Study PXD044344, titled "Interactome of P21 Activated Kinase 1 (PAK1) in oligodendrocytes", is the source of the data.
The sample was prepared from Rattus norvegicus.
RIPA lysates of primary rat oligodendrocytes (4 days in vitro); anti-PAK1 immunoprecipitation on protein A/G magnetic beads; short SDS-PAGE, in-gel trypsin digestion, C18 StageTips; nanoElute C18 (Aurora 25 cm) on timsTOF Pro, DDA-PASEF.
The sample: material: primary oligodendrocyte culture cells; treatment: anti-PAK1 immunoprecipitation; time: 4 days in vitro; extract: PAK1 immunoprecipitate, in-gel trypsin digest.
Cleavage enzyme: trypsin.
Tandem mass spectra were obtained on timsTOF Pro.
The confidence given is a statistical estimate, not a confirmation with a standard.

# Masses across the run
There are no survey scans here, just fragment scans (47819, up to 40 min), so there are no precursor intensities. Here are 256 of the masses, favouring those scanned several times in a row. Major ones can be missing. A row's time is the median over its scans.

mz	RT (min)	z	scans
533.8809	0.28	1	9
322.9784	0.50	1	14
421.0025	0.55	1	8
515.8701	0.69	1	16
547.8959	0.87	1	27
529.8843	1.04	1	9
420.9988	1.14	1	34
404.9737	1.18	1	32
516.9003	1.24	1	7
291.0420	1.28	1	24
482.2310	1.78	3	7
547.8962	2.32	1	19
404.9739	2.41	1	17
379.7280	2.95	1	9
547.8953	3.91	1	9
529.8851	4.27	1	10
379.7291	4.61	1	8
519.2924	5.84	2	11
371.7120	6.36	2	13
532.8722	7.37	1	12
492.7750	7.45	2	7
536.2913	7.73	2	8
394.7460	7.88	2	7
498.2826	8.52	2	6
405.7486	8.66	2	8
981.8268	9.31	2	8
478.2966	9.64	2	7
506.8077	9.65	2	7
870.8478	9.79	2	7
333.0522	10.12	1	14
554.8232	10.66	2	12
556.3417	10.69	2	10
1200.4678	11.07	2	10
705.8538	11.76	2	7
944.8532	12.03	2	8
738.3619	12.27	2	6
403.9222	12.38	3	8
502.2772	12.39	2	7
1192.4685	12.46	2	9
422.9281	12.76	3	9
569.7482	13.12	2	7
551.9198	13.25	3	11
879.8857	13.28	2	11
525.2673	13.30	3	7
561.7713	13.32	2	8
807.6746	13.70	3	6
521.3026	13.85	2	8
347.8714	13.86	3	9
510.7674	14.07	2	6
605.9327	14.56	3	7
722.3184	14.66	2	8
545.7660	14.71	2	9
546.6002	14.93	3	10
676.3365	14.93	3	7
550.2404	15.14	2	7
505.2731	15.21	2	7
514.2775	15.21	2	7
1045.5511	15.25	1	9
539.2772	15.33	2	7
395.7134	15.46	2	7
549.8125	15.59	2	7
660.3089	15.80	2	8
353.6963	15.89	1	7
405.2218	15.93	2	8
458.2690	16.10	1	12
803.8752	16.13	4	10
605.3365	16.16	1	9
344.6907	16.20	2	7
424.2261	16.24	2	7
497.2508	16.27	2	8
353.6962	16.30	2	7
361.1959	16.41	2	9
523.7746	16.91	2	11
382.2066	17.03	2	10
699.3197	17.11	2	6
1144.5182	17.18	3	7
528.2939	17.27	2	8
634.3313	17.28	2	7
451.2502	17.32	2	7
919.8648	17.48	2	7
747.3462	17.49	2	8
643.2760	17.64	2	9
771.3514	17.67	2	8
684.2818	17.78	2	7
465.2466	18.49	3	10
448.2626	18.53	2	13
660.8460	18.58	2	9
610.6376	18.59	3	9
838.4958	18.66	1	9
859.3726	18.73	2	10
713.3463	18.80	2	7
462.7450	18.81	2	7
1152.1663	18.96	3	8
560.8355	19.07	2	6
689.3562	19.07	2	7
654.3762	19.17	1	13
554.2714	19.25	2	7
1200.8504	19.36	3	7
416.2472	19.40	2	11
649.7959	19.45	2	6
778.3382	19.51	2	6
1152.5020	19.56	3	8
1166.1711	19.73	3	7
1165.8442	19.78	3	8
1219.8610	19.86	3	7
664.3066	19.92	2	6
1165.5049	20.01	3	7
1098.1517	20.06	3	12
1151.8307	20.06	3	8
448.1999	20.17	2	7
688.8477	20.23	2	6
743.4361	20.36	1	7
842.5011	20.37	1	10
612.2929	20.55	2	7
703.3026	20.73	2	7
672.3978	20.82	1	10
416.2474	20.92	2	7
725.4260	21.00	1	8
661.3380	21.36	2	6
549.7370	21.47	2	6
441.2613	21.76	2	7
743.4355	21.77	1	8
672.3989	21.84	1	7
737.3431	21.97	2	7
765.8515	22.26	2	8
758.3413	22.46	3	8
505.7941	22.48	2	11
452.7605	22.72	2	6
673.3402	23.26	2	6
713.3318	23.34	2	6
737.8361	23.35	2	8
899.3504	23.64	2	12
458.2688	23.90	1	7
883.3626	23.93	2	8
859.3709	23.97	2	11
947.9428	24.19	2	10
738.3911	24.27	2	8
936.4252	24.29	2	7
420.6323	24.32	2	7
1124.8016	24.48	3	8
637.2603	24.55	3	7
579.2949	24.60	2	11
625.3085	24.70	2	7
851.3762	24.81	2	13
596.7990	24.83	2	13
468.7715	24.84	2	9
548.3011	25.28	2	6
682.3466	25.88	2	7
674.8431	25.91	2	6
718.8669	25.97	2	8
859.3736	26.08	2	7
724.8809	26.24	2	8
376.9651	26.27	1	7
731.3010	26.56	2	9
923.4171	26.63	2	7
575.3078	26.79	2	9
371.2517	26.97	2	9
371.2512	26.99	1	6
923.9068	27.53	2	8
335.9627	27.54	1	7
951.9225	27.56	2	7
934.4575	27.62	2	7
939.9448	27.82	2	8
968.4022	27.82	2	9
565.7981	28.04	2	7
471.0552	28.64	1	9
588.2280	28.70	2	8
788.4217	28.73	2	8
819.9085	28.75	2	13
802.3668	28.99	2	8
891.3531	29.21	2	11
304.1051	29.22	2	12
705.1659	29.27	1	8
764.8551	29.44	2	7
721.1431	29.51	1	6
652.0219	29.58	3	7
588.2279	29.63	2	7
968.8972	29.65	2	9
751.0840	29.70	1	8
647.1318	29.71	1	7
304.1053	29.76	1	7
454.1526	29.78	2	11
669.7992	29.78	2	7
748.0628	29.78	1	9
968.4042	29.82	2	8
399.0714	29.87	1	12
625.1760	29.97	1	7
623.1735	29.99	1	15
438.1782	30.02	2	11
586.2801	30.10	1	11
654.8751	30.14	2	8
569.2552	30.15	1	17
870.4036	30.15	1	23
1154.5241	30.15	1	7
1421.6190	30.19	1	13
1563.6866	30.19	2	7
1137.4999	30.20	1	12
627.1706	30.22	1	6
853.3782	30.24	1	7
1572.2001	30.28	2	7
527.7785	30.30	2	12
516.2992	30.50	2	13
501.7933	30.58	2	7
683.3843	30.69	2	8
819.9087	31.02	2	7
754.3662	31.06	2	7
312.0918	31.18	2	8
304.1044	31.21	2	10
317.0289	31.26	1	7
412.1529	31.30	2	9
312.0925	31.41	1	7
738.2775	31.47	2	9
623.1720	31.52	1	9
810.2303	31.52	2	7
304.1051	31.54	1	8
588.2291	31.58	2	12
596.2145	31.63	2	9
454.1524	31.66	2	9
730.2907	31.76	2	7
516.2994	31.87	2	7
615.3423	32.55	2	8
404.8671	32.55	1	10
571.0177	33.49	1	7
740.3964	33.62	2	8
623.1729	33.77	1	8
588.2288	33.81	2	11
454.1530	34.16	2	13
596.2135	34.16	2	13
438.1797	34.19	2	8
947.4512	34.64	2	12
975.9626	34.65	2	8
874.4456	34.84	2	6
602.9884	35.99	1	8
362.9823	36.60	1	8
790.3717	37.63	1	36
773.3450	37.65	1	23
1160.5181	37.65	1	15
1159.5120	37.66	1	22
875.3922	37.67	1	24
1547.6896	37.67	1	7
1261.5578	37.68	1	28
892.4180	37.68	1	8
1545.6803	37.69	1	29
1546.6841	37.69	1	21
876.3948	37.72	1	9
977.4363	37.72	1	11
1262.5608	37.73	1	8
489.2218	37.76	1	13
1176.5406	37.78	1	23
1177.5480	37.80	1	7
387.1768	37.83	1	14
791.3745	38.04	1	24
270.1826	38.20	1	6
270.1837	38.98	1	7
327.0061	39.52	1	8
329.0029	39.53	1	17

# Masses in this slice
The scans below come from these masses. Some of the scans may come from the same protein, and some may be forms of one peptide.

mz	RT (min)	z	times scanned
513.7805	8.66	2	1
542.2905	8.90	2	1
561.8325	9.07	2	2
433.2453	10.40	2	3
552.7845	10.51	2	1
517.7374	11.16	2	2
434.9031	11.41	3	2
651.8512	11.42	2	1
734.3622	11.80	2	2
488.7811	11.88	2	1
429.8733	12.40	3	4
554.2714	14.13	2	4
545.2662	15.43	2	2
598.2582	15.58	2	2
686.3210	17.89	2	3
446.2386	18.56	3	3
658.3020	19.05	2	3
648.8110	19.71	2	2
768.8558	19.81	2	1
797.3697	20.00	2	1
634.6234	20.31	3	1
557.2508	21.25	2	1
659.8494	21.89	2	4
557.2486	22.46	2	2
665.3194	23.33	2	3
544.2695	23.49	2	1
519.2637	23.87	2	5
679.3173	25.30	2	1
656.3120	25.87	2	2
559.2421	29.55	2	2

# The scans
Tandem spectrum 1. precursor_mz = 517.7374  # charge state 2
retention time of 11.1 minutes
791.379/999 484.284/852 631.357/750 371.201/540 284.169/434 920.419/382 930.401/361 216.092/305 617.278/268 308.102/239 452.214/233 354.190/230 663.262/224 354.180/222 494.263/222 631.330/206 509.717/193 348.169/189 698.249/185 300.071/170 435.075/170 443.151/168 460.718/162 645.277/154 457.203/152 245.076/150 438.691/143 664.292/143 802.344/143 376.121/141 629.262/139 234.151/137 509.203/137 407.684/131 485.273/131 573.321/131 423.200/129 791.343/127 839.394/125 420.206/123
Putative peptide: NEC[+57.0215]FLSHK (very strong, 99%)
Protein: Albumin (ALB, P02769, Bos taurus), a common contaminant
Marked peaks: y6 at 791.379; y4 at 484.284; y5 at 631.357; y3 at 371.201; y2 at 284.169; y7 at 920.419; int(C[+57.0215]F) at 308.102; y3-NH3 at 354.180; y7++ at 460.718; a3 at 376.121

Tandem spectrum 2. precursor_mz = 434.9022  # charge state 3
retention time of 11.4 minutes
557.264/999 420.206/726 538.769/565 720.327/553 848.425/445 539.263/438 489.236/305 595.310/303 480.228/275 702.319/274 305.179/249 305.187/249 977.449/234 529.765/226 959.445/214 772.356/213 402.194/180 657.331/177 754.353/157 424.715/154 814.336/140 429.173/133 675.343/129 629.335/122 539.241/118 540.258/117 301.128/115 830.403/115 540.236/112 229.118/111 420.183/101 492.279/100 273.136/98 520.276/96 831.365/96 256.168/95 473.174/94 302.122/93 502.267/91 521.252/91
Putative peptide: LIVEKYHN[+0.9840]GTK (strong, 95%)
Protein: 2',3'-cyclic-nucleotide 3'-phosphodiesterase (Cnp, P13233)
Marked peaks: y5 at 557.264; y4 at 420.206; y9++ at 538.769; y6 at 720.327; y7 at 848.425; y8++ at 489.236; y10++ at 595.310; y8-H2O++ at 480.228; y6-H2O at 702.319; y3 at 305.179; y9-H2O++ at 529.765; y8-H2O at 959.445; y4-H2O at 402.194; y7++ at 424.715; int(YH) at 301.128; y7-H2O at 830.403; y5-NH3 at 540.236; int(VE) at 229.118; int(VEKY) at 520.276; int(YHN[+0.9840]G) at 473.174

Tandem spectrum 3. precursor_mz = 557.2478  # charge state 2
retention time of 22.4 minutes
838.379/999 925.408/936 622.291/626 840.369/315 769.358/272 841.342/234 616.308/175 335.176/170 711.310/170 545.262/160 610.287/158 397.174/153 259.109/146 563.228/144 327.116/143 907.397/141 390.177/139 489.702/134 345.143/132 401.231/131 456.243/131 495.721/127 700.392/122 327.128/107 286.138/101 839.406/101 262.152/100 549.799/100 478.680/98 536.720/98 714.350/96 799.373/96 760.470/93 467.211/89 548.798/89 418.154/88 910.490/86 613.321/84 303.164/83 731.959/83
Putative peptide: STSS[-18.0106]FSC[+57.0215]LSR (strong, 90%)
Protein: Keratin, type II cytoskeletal 2 epidermal (KRT2, P35908, Homo sapiens) (or a close relative), a common contaminant
Marked peaks: y7 at 838.379; y8 at 925.408; y5 at 622.291; y6 at 769.358; y8-H2O at 907.397; b4-H2O at 327.128; y2 at 262.152

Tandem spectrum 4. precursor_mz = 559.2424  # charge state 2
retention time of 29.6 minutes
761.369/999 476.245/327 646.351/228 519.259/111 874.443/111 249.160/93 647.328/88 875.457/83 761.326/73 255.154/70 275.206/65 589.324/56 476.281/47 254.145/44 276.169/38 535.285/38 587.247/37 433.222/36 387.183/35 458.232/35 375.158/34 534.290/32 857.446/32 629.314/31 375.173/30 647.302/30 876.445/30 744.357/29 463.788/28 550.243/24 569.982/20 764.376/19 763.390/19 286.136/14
Putative peptide: Y[+79.9663]LDGLTAER (moderate, 75%); alternatively something unlisted (very weak, 25%)
Protein: Keratin, type II cytoskeletal 2 epidermal (KRT2, P35908, Homo sapiens) (or a close relative), a common contaminant, if the peptide is right
Marked peaks: y7 at 761.369; y4 at 476.245; y6 at 646.351; y5 at 589.324; y4-H2O at 458.232; y8-NH3 at 857.446; y6-NH3 at 629.314; y7-NH3 at 744.357; parent-H2O++ at 550.243

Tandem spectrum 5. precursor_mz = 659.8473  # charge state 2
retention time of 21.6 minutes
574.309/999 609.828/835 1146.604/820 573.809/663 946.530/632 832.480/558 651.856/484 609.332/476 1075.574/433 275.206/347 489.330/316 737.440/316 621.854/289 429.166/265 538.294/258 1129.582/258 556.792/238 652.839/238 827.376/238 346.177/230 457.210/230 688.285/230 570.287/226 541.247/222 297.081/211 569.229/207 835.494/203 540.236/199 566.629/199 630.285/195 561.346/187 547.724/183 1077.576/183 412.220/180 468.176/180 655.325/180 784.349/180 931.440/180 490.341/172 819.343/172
Putative peptide: TAAEND[-18.0106]FVTLKK (moderate, 80%); alternatively TAAENDFVT[-18.0106]LKK (very weak, 5%); alternatively something unlisted (very weak, 15%)
The peaks do not settle the modification site.
Protein: Keratin, type II cytoskeletal 2 epidermal (KRT2, P35908, Homo sapiens) (or a close relative), a common contaminant
Marked peaks (best match): y10 at 1146.604; y10++ at 573.809; y8 at 946.530; y7 at 832.480; y11++ at 609.332; y9 at 1075.574; y2 at 275.206; y4 at 489.330; y9++ at 538.294; y10-NH3 at 1129.582

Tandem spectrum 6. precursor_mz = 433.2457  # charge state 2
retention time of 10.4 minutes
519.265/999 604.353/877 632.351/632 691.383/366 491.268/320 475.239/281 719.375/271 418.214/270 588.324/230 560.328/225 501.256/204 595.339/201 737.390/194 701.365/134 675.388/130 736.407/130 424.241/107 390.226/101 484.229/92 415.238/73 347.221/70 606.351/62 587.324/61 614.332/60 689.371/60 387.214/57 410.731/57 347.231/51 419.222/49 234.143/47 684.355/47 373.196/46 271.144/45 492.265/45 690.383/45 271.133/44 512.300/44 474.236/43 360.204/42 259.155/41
Putative peptide: [+57.0215]-GRFTISK (moderate, 70%); alternatively something unlisted (very weak, 30%)
Protein: Ig-like domain-containing protein (A0ABK0LKF1), if the peptide is right
Marked peaks: b4 at 519.265; a5 at 604.353; b5 at 632.351; a6 at 691.383; a4 at 491.268; b6 at 719.375; b3 at 418.214; b4-H2O at 501.256; y5 at 595.339; b6-H2O at 701.365; parent-H2O++ at 424.241; a3 at 390.226; b5-H2O at 614.332; y3 at 347.231; y2 at 234.143

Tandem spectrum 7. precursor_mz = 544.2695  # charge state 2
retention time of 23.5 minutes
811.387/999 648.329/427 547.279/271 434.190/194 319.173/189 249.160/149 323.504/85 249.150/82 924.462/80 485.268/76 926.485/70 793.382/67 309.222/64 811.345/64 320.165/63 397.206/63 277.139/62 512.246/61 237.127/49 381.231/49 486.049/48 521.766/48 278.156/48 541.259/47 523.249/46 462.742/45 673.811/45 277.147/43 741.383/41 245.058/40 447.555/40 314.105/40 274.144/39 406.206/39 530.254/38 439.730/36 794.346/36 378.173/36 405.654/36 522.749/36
Putative peptide: YIYTIDGSR (very strong, 99%)
Protein: Neuronal migration protein doublecortin (Dcx, Q9ESI7)
Marked peaks: y7 at 811.387; y6 at 648.329; y5 at 547.279; y3 at 319.173; a2 at 249.160; y8 at 924.462; y7-H2O at 793.382; b4 at 541.259; b4-H2O at 523.249; y8++ at 462.742; y5++ at 274.144; y7++ at 406.206; y5-NH3 at 530.254

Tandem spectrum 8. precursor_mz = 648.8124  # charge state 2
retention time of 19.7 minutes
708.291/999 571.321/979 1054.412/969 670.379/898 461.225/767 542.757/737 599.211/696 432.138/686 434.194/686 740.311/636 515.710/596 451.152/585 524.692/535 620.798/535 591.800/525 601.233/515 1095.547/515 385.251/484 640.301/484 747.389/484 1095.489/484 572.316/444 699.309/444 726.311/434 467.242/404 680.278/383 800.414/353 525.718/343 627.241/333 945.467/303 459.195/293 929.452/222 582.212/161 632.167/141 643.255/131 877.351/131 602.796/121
Putative peptide: GGSQGE[-18.0106]EVGELPR (very weak, 15%); alternatively GGSQGEE[-18.0106]VGELPR (very weak, 15%); alternatively GGS[-18.0106]QGEEVGELPR (very weak, 5%); alternatively something unlisted (moderate, 65%)
The peaks do not settle the modification site.
Protein: 2',3'-cyclic-nucleotide 3'-phosphodiesterase (Cnp, P13233), if the peptide is right
Marked peaks (best match): b8-H2O at 708.291; y5 at 571.321; y6 at 670.379; y11++ at 591.800; y10 at 1095.547; y3 at 385.251; parent-NH3++ at 640.301; b8 at 726.311; b7 at 627.241

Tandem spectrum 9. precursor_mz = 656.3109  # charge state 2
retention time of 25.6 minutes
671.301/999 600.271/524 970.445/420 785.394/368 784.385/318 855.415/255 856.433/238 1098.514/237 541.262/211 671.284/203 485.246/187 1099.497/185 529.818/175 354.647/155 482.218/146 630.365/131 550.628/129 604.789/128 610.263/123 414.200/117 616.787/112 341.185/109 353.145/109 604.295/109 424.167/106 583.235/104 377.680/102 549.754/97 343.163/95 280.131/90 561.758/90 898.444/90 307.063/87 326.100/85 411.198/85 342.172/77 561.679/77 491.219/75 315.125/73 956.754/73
Putative peptide: NVQDAIADAE[-18.0106]QR (strong, 85%); alternatively something unlisted (very weak, 15%)
Protein: Keratin, type II cytoskeletal 2 epidermal (KRT2, P35908, Homo sapiens) (or a close relative), a common contaminant
Marked peaks: y6 at 671.301; y5 at 600.271; y9 at 970.445; y7 at 784.385; y8 at 855.415; y10 at 1098.514; y4 at 485.246; y3 at 414.200; y5-NH3 at 583.235; y10++ at 549.754; b3 at 342.172; int(QDA) at 315.125

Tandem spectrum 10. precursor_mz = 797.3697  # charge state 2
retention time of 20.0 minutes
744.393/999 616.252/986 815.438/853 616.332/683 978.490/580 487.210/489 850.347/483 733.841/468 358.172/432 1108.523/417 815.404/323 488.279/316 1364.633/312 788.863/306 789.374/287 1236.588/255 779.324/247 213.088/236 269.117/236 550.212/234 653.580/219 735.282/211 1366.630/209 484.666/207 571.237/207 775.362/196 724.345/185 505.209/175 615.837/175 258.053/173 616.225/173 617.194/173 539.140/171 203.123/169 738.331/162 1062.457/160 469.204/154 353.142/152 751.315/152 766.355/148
Putative peptide: [+57.0215]-ATGAEEYAQQDVVR (moderate, 75%); alternatively something unlisted (very weak, 25%)
Protein: 2',3'-cyclic-nucleotide 3'-phosphodiesterase (Cnp, P13233), if the peptide is right
Marked peaks: y6 at 744.393; b6 at 616.252; y7 at 815.438; y5 at 616.332; y8 at 978.490; b5 at 487.210; b8 at 850.347; b4 at 358.172; y4 at 488.279; y12 at 1364.633; parent-NH3++ at 788.863; y10 at 1236.588; b7 at 779.324; b3-H2O at 269.117; y13-H2O++ at 724.345; b5-H2O at 469.204; a7 at 751.315

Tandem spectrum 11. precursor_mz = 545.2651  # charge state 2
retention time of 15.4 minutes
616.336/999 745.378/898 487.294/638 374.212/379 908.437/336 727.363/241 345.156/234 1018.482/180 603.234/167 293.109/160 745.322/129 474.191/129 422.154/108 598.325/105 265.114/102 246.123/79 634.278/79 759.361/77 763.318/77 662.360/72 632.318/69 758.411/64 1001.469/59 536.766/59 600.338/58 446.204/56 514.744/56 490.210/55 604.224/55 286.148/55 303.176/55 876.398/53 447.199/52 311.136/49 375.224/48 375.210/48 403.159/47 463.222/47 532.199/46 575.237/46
Putative peptide: no peptide assigned

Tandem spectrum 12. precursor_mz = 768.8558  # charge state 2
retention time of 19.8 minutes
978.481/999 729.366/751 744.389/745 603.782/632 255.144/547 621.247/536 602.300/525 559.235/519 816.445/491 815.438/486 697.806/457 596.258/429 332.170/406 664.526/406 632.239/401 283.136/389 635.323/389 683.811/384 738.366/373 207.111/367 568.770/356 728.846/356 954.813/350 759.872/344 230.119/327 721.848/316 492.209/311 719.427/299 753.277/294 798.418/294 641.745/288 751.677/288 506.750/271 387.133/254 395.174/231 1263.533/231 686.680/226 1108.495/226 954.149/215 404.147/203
Putative peptide: ATGAEEYAQQDVVR (strong, 90%)
Protein: 2',3'-cyclic-nucleotide 3'-phosphodiesterase (Cnp, P13233)
Marked peaks: y8 at 978.481; y6 at 744.389; b6 at 559.235; y7 iso1 at 816.445; y7 at 815.438; b4-H2O at 283.136; parent-H2O++ at 759.872; y7-NH3 at 798.418; b12 at 1263.533

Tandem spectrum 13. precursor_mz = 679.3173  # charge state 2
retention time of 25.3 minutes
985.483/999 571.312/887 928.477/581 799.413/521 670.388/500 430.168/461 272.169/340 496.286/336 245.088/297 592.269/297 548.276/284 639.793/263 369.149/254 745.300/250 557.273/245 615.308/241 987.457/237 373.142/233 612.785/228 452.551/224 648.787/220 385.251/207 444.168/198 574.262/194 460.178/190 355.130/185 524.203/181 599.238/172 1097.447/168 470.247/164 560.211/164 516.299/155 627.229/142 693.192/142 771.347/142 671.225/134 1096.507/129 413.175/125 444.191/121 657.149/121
Putative peptide: [+43.0058]-GGSQGEEVGELPR (strong, 90%)
Protein: 2',3'-cyclic-nucleotide 3'-phosphodiesterase (Cnp, P13233)
Marked peaks: y9 at 985.483; y5 at 571.312; y8 at 928.477; y7 at 799.413; y6 at 670.388; b5 at 430.168; y2 at 272.169; y4-H2O at 496.286; b3 at 245.088; y11-NH3++ at 592.269; y10-H2O++ at 548.276; y10++ at 557.273; b4 at 373.142; y3 at 385.251; int(QGEE) at 444.168; b4-H2O at 355.130; b7-NH3 at 671.225; y10-NH3 at 1096.507

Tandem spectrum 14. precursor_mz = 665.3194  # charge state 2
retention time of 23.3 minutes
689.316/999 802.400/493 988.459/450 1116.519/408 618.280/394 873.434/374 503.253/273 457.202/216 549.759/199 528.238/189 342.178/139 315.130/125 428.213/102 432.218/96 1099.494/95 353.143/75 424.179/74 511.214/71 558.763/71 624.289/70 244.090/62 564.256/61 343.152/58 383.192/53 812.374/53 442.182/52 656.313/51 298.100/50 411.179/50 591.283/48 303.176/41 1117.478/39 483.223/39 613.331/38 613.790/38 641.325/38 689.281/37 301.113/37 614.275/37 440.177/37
Relative to scan 9, this peptide measures about 18.02 Da heavier. Recurring here: that scan's b3. Shifted by that mass: that scan's y3 to 432.218, y4 to 503.253, y5 to 618.280, y6 to 689.316, y7 to 802.400.
Putative peptide: NVQDAIADAEQR (very strong, 99%)
Protein: Keratin, type II cytoskeletal 2 epidermal (KRT2, P35908, Homo sapiens) (or a close relative), a common contaminant
Marked peaks: y6 at 689.316; y7 at 802.400; y9 at 988.459; y10 at 1116.519; y5 at 618.280; y8 at 873.434; y4 at 503.253; b4 at 457.202; y10-H2O++ at 549.759; b5 at 528.238; b3 at 342.178; int(QDA) at 315.130; y8-H2O++ at 428.213; y3 at 432.218; y10-NH3 at 1099.494; b5-NH3 at 511.214; y10++ at 558.763; b6-NH3 at 624.289; int(QD) at 244.090; parent-H2O++ at 656.313; y2 at 303.176; a6 at 613.331; b6 at 641.325; b4-NH3 at 440.177

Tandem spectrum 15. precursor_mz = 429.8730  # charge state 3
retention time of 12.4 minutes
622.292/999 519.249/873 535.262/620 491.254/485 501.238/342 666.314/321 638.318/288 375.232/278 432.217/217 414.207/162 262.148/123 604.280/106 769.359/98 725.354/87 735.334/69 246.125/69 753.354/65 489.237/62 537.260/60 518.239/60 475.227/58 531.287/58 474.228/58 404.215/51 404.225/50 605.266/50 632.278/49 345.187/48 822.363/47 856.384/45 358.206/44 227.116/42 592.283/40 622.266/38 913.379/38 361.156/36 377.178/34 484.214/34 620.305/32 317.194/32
Compared with scan 3, the neutral mass is about 174.12 Da heavier. Shared peaks include that scan's y2, y5 and y6.
Putative peptide: RSTSSFSC[+57.0215]LSR (very strong, 99%)
Protein: Keratin, type II cytoskeletal 2 epidermal (KRT2, P35908, Homo sapiens) (or a close relative), a common contaminant
Marked peaks: y5 at 622.292; b5 at 519.249; y4 at 535.262; a5 at 491.254; b5-H2O at 501.238; b6 at 666.314; a6 at 638.318; y3 at 375.232; b4 at 432.217; b4-H2O at 414.207; y2 at 262.148; y5-H2O at 604.280; y6 at 769.359; a7 at 725.354; b7-H2O at 735.334; b7 at 753.354; y4-NH3 at 518.239; a4 at 404.225; y5-NH3 at 605.266; b3 at 345.187; y7 at 856.384; y3-NH3 at 358.206; b2-NH3 at 227.116; b8 at 913.379; b7++ at 377.178; a3 at 317.194

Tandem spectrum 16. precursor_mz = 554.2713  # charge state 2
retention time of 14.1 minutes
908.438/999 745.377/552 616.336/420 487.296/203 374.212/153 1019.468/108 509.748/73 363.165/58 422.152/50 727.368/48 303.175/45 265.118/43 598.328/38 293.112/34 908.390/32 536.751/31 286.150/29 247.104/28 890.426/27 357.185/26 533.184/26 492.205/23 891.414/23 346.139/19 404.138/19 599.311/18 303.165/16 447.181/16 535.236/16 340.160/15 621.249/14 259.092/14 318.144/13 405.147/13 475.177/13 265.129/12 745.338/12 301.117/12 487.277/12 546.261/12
Putative peptide: AQYEEIAQR (very strong, 99%)
Protein: Keratin, type II cytoskeletal 2 epidermal (KRT2, P35908, Homo sapiens) (or a close relative), a common contaminant
Marked peaks: y7 at 908.438; y6 at 745.377; y5 at 616.336; y4 at 487.296; y3 at 374.212; y8-NH3 at 1019.468; y8-H2O++ at 509.748; b3 at 363.165; int(YEE) at 422.152; y6-H2O at 727.368; y2 at 303.175; int(YE-CO) at 265.118; y5-H2O at 598.328; int(YE) at 293.112; y2-NH3 at 286.150; y7-H2O at 890.426; y3-NH3 at 357.185; b4 at 492.205; y7-NH3 at 891.414; b3-NH3 at 346.139; y5-NH3 at 599.311; int(YEEI) at 535.236; b5 at 621.249; int(EE) at 259.092; b4-NH3 at 475.177

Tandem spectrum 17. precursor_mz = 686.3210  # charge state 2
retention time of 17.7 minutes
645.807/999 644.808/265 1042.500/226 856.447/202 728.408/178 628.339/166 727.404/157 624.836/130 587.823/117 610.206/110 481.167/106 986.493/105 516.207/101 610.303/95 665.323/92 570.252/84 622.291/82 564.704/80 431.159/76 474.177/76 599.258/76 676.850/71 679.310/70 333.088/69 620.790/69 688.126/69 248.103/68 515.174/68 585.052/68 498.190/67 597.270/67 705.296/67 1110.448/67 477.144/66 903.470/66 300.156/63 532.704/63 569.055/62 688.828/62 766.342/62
Putative peptide: GGSQGEEVGE[+57.0215]LPR (very weak, 35%); alternatively something unlisted (moderate, 65%)
Protein: 2',3'-cyclic-nucleotide 3'-phosphodiesterase (Cnp, P13233), if the peptide is right
Marked peaks: y9 at 1042.500; y7 at 856.447; y5 at 628.339; y6 at 727.404; b6 at 516.207; y11-NH3++ at 620.790; b6-H2O at 498.190

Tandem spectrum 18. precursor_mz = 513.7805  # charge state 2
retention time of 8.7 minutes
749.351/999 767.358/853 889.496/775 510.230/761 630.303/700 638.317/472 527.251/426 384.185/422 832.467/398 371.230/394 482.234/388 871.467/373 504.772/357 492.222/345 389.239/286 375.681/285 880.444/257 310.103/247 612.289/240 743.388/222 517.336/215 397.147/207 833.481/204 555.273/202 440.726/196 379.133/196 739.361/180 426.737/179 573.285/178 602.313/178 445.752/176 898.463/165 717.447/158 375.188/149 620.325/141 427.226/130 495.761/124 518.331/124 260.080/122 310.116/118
Putative peptide: HGDSLKEIK (very strong, 99%)
Protein: Keratin, type II cytoskeletal 2 epidermal (KRT2, P35908, Homo sapiens) (or a close relative), a common contaminant
Marked peaks: b7-H2O at 749.351; b7 at 767.358; y8 at 889.496; b5 at 510.230; b6 at 638.317; b7++ at 384.185; y7 at 832.467; y3-H2O at 371.230; a5 at 482.234; y8-H2O at 871.467; parent-H2O++ at 504.772; b5-H2O at 492.222; y3 at 389.239; b7-NH3++ at 375.681; b8 at 880.444; y4 at 517.336; b4 at 397.147; b8++ at 440.726; b4-H2O at 379.133; y6 at 717.447; b7-H2O++ at 375.188; b6-H2O at 620.325; b3 at 310.116

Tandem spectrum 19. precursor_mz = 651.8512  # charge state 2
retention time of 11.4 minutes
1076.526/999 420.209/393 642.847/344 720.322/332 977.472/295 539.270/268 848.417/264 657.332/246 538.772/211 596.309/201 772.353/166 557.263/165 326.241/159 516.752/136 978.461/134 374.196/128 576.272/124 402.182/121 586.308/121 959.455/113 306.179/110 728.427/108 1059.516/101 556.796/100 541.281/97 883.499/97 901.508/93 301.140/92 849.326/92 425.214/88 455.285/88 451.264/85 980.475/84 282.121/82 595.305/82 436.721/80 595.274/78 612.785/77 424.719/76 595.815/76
The same neutral mass as scan 2, in a different charge state and at about the same time. Recurring here: scan 2's y4, y5, y6, y7, y7++, y9++ and y10++.
Putative peptide: LIVEKYHN[+0.9840]GTK (strong, 90%)
Protein: 2',3'-cyclic-nucleotide 3'-phosphodiesterase (Cnp, P13233)
Marked peaks: y9 at 1076.526; y4 at 420.209; parent-H2O++ at 642.847; y6 at 720.322; y8 at 977.472; y9++ iso1 at 539.270; y7 at 848.417; y9++ at 538.772; y5 at 557.263; b3 at 326.241; y10-H2O++ at 586.308; y8-H2O at 959.455; b6-H2O at 728.427; y9-NH3 at 1059.516; b7 at 883.499; b4 at 455.285; y10++ at 595.305; y7++ at 424.719

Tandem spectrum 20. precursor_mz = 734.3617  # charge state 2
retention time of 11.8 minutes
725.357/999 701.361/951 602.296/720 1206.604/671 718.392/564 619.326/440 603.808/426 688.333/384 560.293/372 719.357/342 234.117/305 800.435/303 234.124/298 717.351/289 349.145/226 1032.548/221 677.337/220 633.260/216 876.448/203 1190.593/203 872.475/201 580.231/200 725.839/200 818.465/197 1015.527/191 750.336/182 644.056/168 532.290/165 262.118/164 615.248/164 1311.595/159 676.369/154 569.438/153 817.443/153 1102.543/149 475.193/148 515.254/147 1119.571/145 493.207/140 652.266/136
Putative peptide: [+57.0215]-GFSSGSAVVSGGSRR (strong, 90%)
Protein: Keratin, type II cytoskeletal 2 epidermal (KRT2, P35908, Homo sapiens) (or a close relative), a common contaminant
Marked peaks: parent-H2O++ at 725.357; y7-NH3 at 701.361; y6-NH3 at 602.296; y13 at 1206.604; y7 at 718.392; y6 at 619.326; y13++ at 603.808; y12++ at 560.293; y8-NH3 at 800.435; a2 at 234.124; b3 at 349.145; y11 at 1032.548; y14++ at 677.337; b7-H2O at 633.260; b6 at 580.231; parent-NH3++ at 725.839; y11-NH3 at 1015.527; b8 at 750.336; y5 at 532.290; b2 at 262.118; y8 at 817.443; y12-NH3 at 1102.543; b5-H2O at 475.193; y5-NH3 at 515.254; y12 at 1119.571; b5 at 493.207

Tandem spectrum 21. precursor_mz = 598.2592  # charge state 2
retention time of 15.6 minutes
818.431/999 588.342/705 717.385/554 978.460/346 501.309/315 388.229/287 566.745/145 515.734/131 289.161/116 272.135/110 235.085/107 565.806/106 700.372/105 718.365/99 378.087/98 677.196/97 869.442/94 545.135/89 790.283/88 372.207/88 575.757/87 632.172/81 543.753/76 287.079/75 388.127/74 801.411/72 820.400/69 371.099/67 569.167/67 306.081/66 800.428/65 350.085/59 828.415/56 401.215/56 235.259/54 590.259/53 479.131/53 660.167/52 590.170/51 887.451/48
Putative peptide: M[+15.9949]GENC[+57.0215]SVLNR (strong, 90%)
Protein: Uncharacterized protein (AC118772.1, A0A096MK07)
Marked peaks: y5 at 588.342; y4 at 501.309; y9-H2O++ at 515.734; y2 at 289.161; y2-NH3 at 272.135; b6-H2O at 677.196; b5-H2O at 590.170

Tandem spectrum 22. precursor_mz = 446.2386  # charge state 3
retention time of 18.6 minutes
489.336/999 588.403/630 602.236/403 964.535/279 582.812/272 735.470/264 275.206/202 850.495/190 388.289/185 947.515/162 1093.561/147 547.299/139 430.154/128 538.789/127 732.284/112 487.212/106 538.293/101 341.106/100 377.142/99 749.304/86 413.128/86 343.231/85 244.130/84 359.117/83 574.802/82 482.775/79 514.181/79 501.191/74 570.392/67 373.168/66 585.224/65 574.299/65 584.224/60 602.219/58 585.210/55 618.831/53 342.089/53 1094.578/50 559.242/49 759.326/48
Putative peptide: TAAENDFVTLKK (very strong, 99%)
Protein: Keratin, type II cytoskeletal 2 epidermal (KRT2, P35908, Homo sapiens) (or a close relative), a common contaminant
Marked peaks: y4 at 489.336; y5 at 588.403; b6 at 602.236; y8 at 964.535; y10++ at 582.812; y6 at 735.470; y2 at 275.206; y7 at 850.495; y3 at 388.289; y8-NH3 at 947.515; y9++ at 547.299; int(AEND) at 430.154; y9-H2O++ iso1 at 538.789; b7-NH3 at 732.284; b5 at 487.212; y9-H2O++ at 538.293; int(END-H2O) at 341.106; int(NDF) at 377.142; b7 at 749.304; int(TLK) at 343.231; b3 at 244.130; int(END) at 359.117; y10-NH3++ iso1 at 574.802; y8++ at 482.775; y5-H2O at 570.392; b4 at 373.168; y10-NH3++ at 574.299; b6-H2O at 584.224; b6-NH3 at 585.210

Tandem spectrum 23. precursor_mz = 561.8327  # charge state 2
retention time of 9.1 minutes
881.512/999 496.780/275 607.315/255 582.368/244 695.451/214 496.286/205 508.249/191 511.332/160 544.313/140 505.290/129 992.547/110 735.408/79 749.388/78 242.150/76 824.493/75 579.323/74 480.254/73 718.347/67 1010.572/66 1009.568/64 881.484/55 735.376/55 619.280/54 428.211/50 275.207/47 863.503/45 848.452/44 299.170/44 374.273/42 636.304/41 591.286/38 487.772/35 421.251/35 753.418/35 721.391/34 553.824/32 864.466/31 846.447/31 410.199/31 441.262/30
Putative peptide: LQGEIAHVKK (very strong, 99%)
Protein: Keratin, type II cytoskeletal 2 epidermal (KRT2, P35908, Homo sapiens) (or a close relative), a common contaminant
Marked peaks: y8 at 881.512; y9-NH3++ at 496.780; y5 at 582.368; y6 at 695.451; y9-H2O++ at 496.286; y4 at 511.332; y9++ at 505.290; y9-NH3 at 992.547; b7 at 749.388; b2 at 242.150; y7 at 824.493; y9 iso1 at 1010.572; y9 at 1009.568; b4 at 428.211; y2 at 275.207; y8-H2O at 863.503; b8 at 848.452; b3 at 299.170; y3 at 374.273; int(IAHV) at 421.251; a7 at 721.391; b4-H2O at 410.199; y8++ at 441.262

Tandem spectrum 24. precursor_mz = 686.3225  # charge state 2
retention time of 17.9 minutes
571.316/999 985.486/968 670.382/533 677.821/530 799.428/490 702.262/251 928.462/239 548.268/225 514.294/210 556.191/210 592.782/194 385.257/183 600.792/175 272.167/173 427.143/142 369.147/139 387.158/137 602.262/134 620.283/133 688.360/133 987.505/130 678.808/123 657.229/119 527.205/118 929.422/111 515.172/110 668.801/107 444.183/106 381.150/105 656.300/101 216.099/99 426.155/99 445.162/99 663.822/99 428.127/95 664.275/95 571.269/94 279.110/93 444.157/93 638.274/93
Against scan 13, this peptide measures about 14.01 Da heavier. The peaks in common include that scan's y2, y3, y5, y6, y7, y8 and y9. Moved by the same mass: that scan's b4 to 387.158, b5 to 444.183.
Putative peptide: [+57.0215]-GGSQGEEVGELPR (moderate, 70%); alternatively something unlisted (very weak, 30%)
Protein: 2',3'-cyclic-nucleotide 3'-phosphodiesterase (Cnp, P13233), if the peptide is right
Marked peaks: y5 at 571.316; y9 at 985.486; y6 at 670.382; y7 at 799.428; b7 at 702.262; y8 at 928.462; y10-H2O++ at 548.268; y4 at 514.294; b6-NH3 at 556.191; y3 at 385.257; y11++ at 600.792; y2 at 272.167; b4-H2O at 369.147; b4 at 387.158; b5 at 444.183

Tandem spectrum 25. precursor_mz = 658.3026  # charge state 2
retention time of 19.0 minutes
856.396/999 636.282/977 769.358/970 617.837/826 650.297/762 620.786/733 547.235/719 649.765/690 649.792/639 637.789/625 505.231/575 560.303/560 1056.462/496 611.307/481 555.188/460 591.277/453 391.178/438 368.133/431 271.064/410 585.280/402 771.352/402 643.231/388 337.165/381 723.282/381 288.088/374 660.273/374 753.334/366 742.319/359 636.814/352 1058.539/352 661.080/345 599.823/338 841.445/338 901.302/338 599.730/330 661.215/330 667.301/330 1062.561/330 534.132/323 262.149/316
Putative peptide: [+27.9949]-RSTSSFSC[+57.0215]LSR (very weak, 25%); alternatively RST[+27.9949]SSFSC[+57.0215]LSR (very weak, 5%); alternatively something unlisted (moderate, 70%)
The peaks do not settle the modification site.
Protein: Keratin, type II cytoskeletal 2 epidermal (KRT2, P35908, Homo sapiens) (or a close relative), a common contaminant, if the peptide is right
Marked peaks (best match): y7 at 856.396; y6 at 769.358; parent-NH3++ iso1 at 650.297; parent-NH3++ at 649.792; b7++ at 391.178; y2 at 262.149

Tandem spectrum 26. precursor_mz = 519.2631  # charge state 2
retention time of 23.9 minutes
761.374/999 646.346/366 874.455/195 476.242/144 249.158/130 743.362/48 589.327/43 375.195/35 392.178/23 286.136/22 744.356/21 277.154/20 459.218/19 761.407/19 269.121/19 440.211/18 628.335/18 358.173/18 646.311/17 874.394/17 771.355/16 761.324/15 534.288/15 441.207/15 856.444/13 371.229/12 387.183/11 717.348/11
Putative peptide: YLDGLTAER (very strong, 99%)
Protein: Keratin, type II cytoskeletal 2 epidermal (KRT2, P35908, Homo sapiens) (or a close relative), a common contaminant
Marked peaks: y7 at 761.374; y6 at 646.346; y8 at 874.455; y4 at 476.242; a2 at 249.158; y7-H2O at 743.362; y5 at 589.327; y3 at 375.195; b3 at 392.178; int(LDG) at 286.136; b2 at 277.154; y4-NH3 at 459.218; y6-H2O at 628.335; y3-NH3 at 358.173; y8-H2O at 856.444; int(DGLT) at 387.183

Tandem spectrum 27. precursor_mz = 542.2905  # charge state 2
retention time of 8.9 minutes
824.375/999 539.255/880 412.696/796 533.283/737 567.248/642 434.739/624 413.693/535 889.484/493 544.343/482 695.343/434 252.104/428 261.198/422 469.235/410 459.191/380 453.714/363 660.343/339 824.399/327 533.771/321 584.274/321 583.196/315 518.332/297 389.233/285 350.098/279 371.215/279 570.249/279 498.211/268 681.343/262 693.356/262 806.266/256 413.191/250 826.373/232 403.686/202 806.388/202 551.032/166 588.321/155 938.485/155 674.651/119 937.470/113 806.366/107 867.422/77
Relative to scan 18, the neutral mass is about 57.02 Da heavier. The peaks in common include that scan's y3 and y8. Moved by the same mass, divided by the ion's charge: scan 18's b5 to 567.248, b6 to 695.343, b7++ to 412.696, b8 to 937.470, b8++ to 469.235.
Putative peptide: H[+57.0215]GDSLKEIK (strong, 85%); alternatively [+57.0215]-HGDSLKEIK (very weak, 5%)
The peaks do not settle the modification site.
Protein: Keratin, type II cytoskeletal 2 epidermal (KRT2, P35908, Homo sapiens) (or a close relative), a common contaminant
Marked peaks (best match): a5 at 539.255; b7++ at 412.696; parent-H2O++ at 533.283; b5 at 567.248; y8 at 889.484; b6 at 695.343; b2 at 252.104; b8++ at 469.235; b7 at 824.399; parent-NH3++ at 533.771; y3 at 389.233; b7-H2O++ at 403.686; b7-H2O at 806.388; b8 at 937.470

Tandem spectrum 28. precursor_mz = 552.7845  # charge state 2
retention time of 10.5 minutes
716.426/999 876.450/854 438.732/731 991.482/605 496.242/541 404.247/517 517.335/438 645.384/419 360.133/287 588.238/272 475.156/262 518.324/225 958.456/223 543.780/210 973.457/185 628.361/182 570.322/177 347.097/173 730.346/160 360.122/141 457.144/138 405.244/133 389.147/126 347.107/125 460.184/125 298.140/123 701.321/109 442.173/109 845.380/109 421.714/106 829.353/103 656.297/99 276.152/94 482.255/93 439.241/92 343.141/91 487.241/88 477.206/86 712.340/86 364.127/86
Putative peptide: LDC[+57.0215]AQLKEK (very strong, 99%)
Protein: 2',3'-cyclic-nucleotide 3'-phosphodiesterase (Cnp, P13233)
Marked peaks: y6 at 716.426; y7 at 876.450; y7++ at 438.732; y8 at 991.482; y8++ at 496.242; y3 at 404.247; y4 at 517.335; y5 at 645.384; int(C[+57.0215]AQ) at 360.133; b5 at 588.238; int(DC[+57.0215]AQ) at 475.156; b8 at 958.456; parent-H2O++ at 543.780; y8-H2O at 973.457; y5-NH3 at 628.361; int(DC[+57.0215]A) at 347.097; b3 at 389.147; b4 at 460.184; b6 at 701.321; b4-H2O at 442.173; y2 at 276.152; y8-H2O++ at 487.241

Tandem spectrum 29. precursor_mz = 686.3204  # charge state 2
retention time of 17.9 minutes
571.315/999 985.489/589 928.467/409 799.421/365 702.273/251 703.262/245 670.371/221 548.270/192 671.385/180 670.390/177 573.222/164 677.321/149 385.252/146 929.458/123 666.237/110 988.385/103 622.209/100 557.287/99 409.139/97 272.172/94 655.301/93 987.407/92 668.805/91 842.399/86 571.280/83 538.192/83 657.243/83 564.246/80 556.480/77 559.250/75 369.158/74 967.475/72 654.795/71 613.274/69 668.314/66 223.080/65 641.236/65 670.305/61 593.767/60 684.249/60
Against scan 13, the neutral mass is about 14.01 Da heavier. The peaks in common include that scan's y2, y3, y5, y6, y7, y8, y9 and y10++.
Putative peptide: [+57.0215]-GGSQGEEVGELPR (moderate, 65%); alternatively something unlisted (very weak, 35%)
Protein: 2',3'-cyclic-nucleotide 3'-phosphodiesterase (Cnp, P13233), if the peptide is right
Marked peaks: y5 at 571.315; y9 at 985.489; y8 at 928.467; y7 at 799.421; b7 at 702.273; y10-H2O++ at 548.270; y6 at 670.390; b6 at 573.222; parent-H2O++ at 677.321; y3 at 385.252; y10++ at 557.287; y2 at 272.172; b10 at 987.407; b4-H2O at 369.158; y9-H2O at 967.475; b7-H2O at 684.249

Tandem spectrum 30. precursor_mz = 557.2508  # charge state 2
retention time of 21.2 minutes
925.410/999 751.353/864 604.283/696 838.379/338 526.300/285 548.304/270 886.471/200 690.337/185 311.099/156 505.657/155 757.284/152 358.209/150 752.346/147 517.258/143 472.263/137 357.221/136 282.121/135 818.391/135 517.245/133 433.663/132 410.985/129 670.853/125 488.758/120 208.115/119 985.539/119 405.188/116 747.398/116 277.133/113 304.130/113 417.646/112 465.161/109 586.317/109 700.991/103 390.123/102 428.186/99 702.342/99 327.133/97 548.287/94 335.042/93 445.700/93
Putative peptide: STSSFSC[+57.0215]LS[-18.0106]R (strong, 85%); alternatively something unlisted (very weak, 15%)
Protein: Keratin, type II cytoskeletal 2 epidermal (KRT2, P35908, Homo sapiens) (or a close relative), a common contaminant
Marked peaks: y8 at 925.410; y6 at 751.353; y5 at 604.283; y7 at 838.379; b7 at 757.284; y4 at 517.258; y3 at 357.221

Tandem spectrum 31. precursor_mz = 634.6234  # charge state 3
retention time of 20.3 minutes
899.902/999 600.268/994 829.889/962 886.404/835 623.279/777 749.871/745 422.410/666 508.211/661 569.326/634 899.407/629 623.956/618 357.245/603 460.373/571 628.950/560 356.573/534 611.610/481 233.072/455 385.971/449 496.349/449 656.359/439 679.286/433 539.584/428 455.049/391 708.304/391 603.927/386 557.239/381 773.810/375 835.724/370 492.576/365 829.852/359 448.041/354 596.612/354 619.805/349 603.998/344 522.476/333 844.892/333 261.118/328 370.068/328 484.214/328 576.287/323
Putative peptide: NEC[+57.0215]FLSHKDDSPDLPK (very strong, 99%)
Protein: Albumin (ALB, P02769, Bos taurus), a common contaminant
Marked peaks: y14++ at 829.889; y8 at 886.404; y13++ at 749.871; y5 at 569.326; y3 at 357.245; parent-NH3+++ at 628.950; y6 at 656.359; b9-H2O++ at 557.239; b14++ at 829.852; y15+++ at 596.612; y11++ at 619.805; y10++ at 576.287

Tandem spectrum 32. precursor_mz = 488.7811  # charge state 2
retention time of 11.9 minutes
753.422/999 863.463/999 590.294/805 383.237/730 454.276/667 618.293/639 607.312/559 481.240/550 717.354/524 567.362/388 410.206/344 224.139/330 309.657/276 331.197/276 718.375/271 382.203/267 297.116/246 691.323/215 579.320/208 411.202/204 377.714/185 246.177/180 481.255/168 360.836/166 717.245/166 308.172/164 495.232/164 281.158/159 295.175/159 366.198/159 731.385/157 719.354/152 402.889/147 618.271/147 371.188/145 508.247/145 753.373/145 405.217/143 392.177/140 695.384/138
Putative peptide: no peptide assigned

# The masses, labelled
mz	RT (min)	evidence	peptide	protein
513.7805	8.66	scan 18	HGDSLKEIK	KRT2 of Homo sapiens (or a close relative), a contaminant
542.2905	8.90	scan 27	H[+57.0215]GDSLKEIK (site uncertain)	KRT2 of Homo sapiens (or a close relative), a contaminant
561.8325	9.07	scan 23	LQGEIAHVKK	KRT2 of Homo sapiens (or a close relative), a contaminant
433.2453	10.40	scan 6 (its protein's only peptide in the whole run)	[+57.0215]-GRFTISK (uncertain)	Ig-like domain-containing protein (A0ABK0LKF1), if the peptide is right (rests on one peptide)
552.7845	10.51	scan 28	LDC[+57.0215]AQLKEK	Cnp
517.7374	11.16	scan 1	NEC[+57.0215]FLSHK	ALB of Bos taurus, a contaminant
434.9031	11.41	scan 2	LIVEKYHN[+0.9840]GTK	Cnp
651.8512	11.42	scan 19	LIVEKYHN[+0.9840]GTK	Cnp
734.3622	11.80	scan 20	[+57.0215]-GFSSGSAVVSGGSRR	KRT2 of Homo sapiens (or a close relative), a contaminant
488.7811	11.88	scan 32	unknown	-
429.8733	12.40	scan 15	RSTSSFSC[+57.0215]LSR	KRT2 of Homo sapiens (or a close relative), a contaminant
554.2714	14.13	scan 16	AQYEEIAQR	KRT2 of Homo sapiens (or a close relative), a contaminant
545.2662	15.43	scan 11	unknown	-
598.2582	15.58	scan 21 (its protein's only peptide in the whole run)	M[+15.9949]GENC[+57.0215]SVLNR	Uncharacterized protein (A0A096MK07) (rests on one peptide)
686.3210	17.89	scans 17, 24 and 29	[+57.0215]-GGSQGEEVGELPR (uncertain)	Cnp, if the peptide is right
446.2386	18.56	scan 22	TAAENDFVTLKK	KRT2 of Homo sapiens (or a close relative), a contaminant
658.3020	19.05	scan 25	[+27.9949]-RSTSSFSC[+57.0215]LSR (only a guess)	KRT2 of Homo sapiens (or a close relative), a contaminant, if the peptide is right
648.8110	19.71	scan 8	GGSQGE[-18.0106]EVGELPR (only a guess)	Cnp, if the peptide is right
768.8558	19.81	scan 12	ATGAEEYAQQDVVR	Cnp
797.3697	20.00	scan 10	[+57.0215]-ATGAEEYAQQDVVR (uncertain)	Cnp, if the peptide is right
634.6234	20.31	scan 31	NEC[+57.0215]FLSHKDDSPDLPK	ALB of Bos taurus, a contaminant
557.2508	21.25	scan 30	STSSFSC[+57.0215]LS[-18.0106]R	KRT2 of Homo sapiens (or a close relative), a contaminant
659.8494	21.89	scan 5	TAAEND[-18.0106]FVTLKK (site uncertain)	KRT2 of Homo sapiens (or a close relative), a contaminant
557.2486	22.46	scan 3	STSS[-18.0106]FSC[+57.0215]LSR	KRT2 of Homo sapiens (or a close relative), a contaminant
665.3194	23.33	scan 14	NVQDAIADAEQR	KRT2 of Homo sapiens (or a close relative), a contaminant
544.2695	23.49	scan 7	YIYTIDGSR	Dcx
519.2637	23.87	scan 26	YLDGLTAER	KRT2 of Homo sapiens (or a close relative), a contaminant
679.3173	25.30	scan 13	[+43.0058]-GGSQGEEVGELPR	Cnp
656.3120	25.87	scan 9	NVQDAIADAE[-18.0106]QR	KRT2 of Homo sapiens (or a close relative), a contaminant
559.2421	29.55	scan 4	Y[+79.9663]LDGLTAER (uncertain)	KRT2 of Homo sapiens (or a close relative), a contaminant, if the peptide is right

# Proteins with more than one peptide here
- Scans 1 and 31: 2 peptides of Albumin (ALB, P02769, Bos taurus), a common contaminant. These scans cover residues 123-138 of its 607 residues.
- Scans 2, 12, 13, 19 and 28: 4 peptides of 2',3'-cyclic-nucleotide 3'-phosphodiesterase (Cnp, P13233). These scans cover residues 69-79, 155-163, 261-274 and 356-368 of its 420 residues. Scans 8, 10, 17, 24 and 29 may belong here too.
- Scans 3, 5, 9, 14, 15, 16, 18, 20, 22, 23, 26, 27 and 30: 9 peptides of Keratin, type II cytoskeletal 2 epidermal (KRT2, P35908, Homo sapiens), a common contaminant. These scans cover residues 21-45, 239-247, 276-287, 354-362, 385-393, 406-415 and 419-430 of its 639 residues. Scans 4 and 25 may belong here too.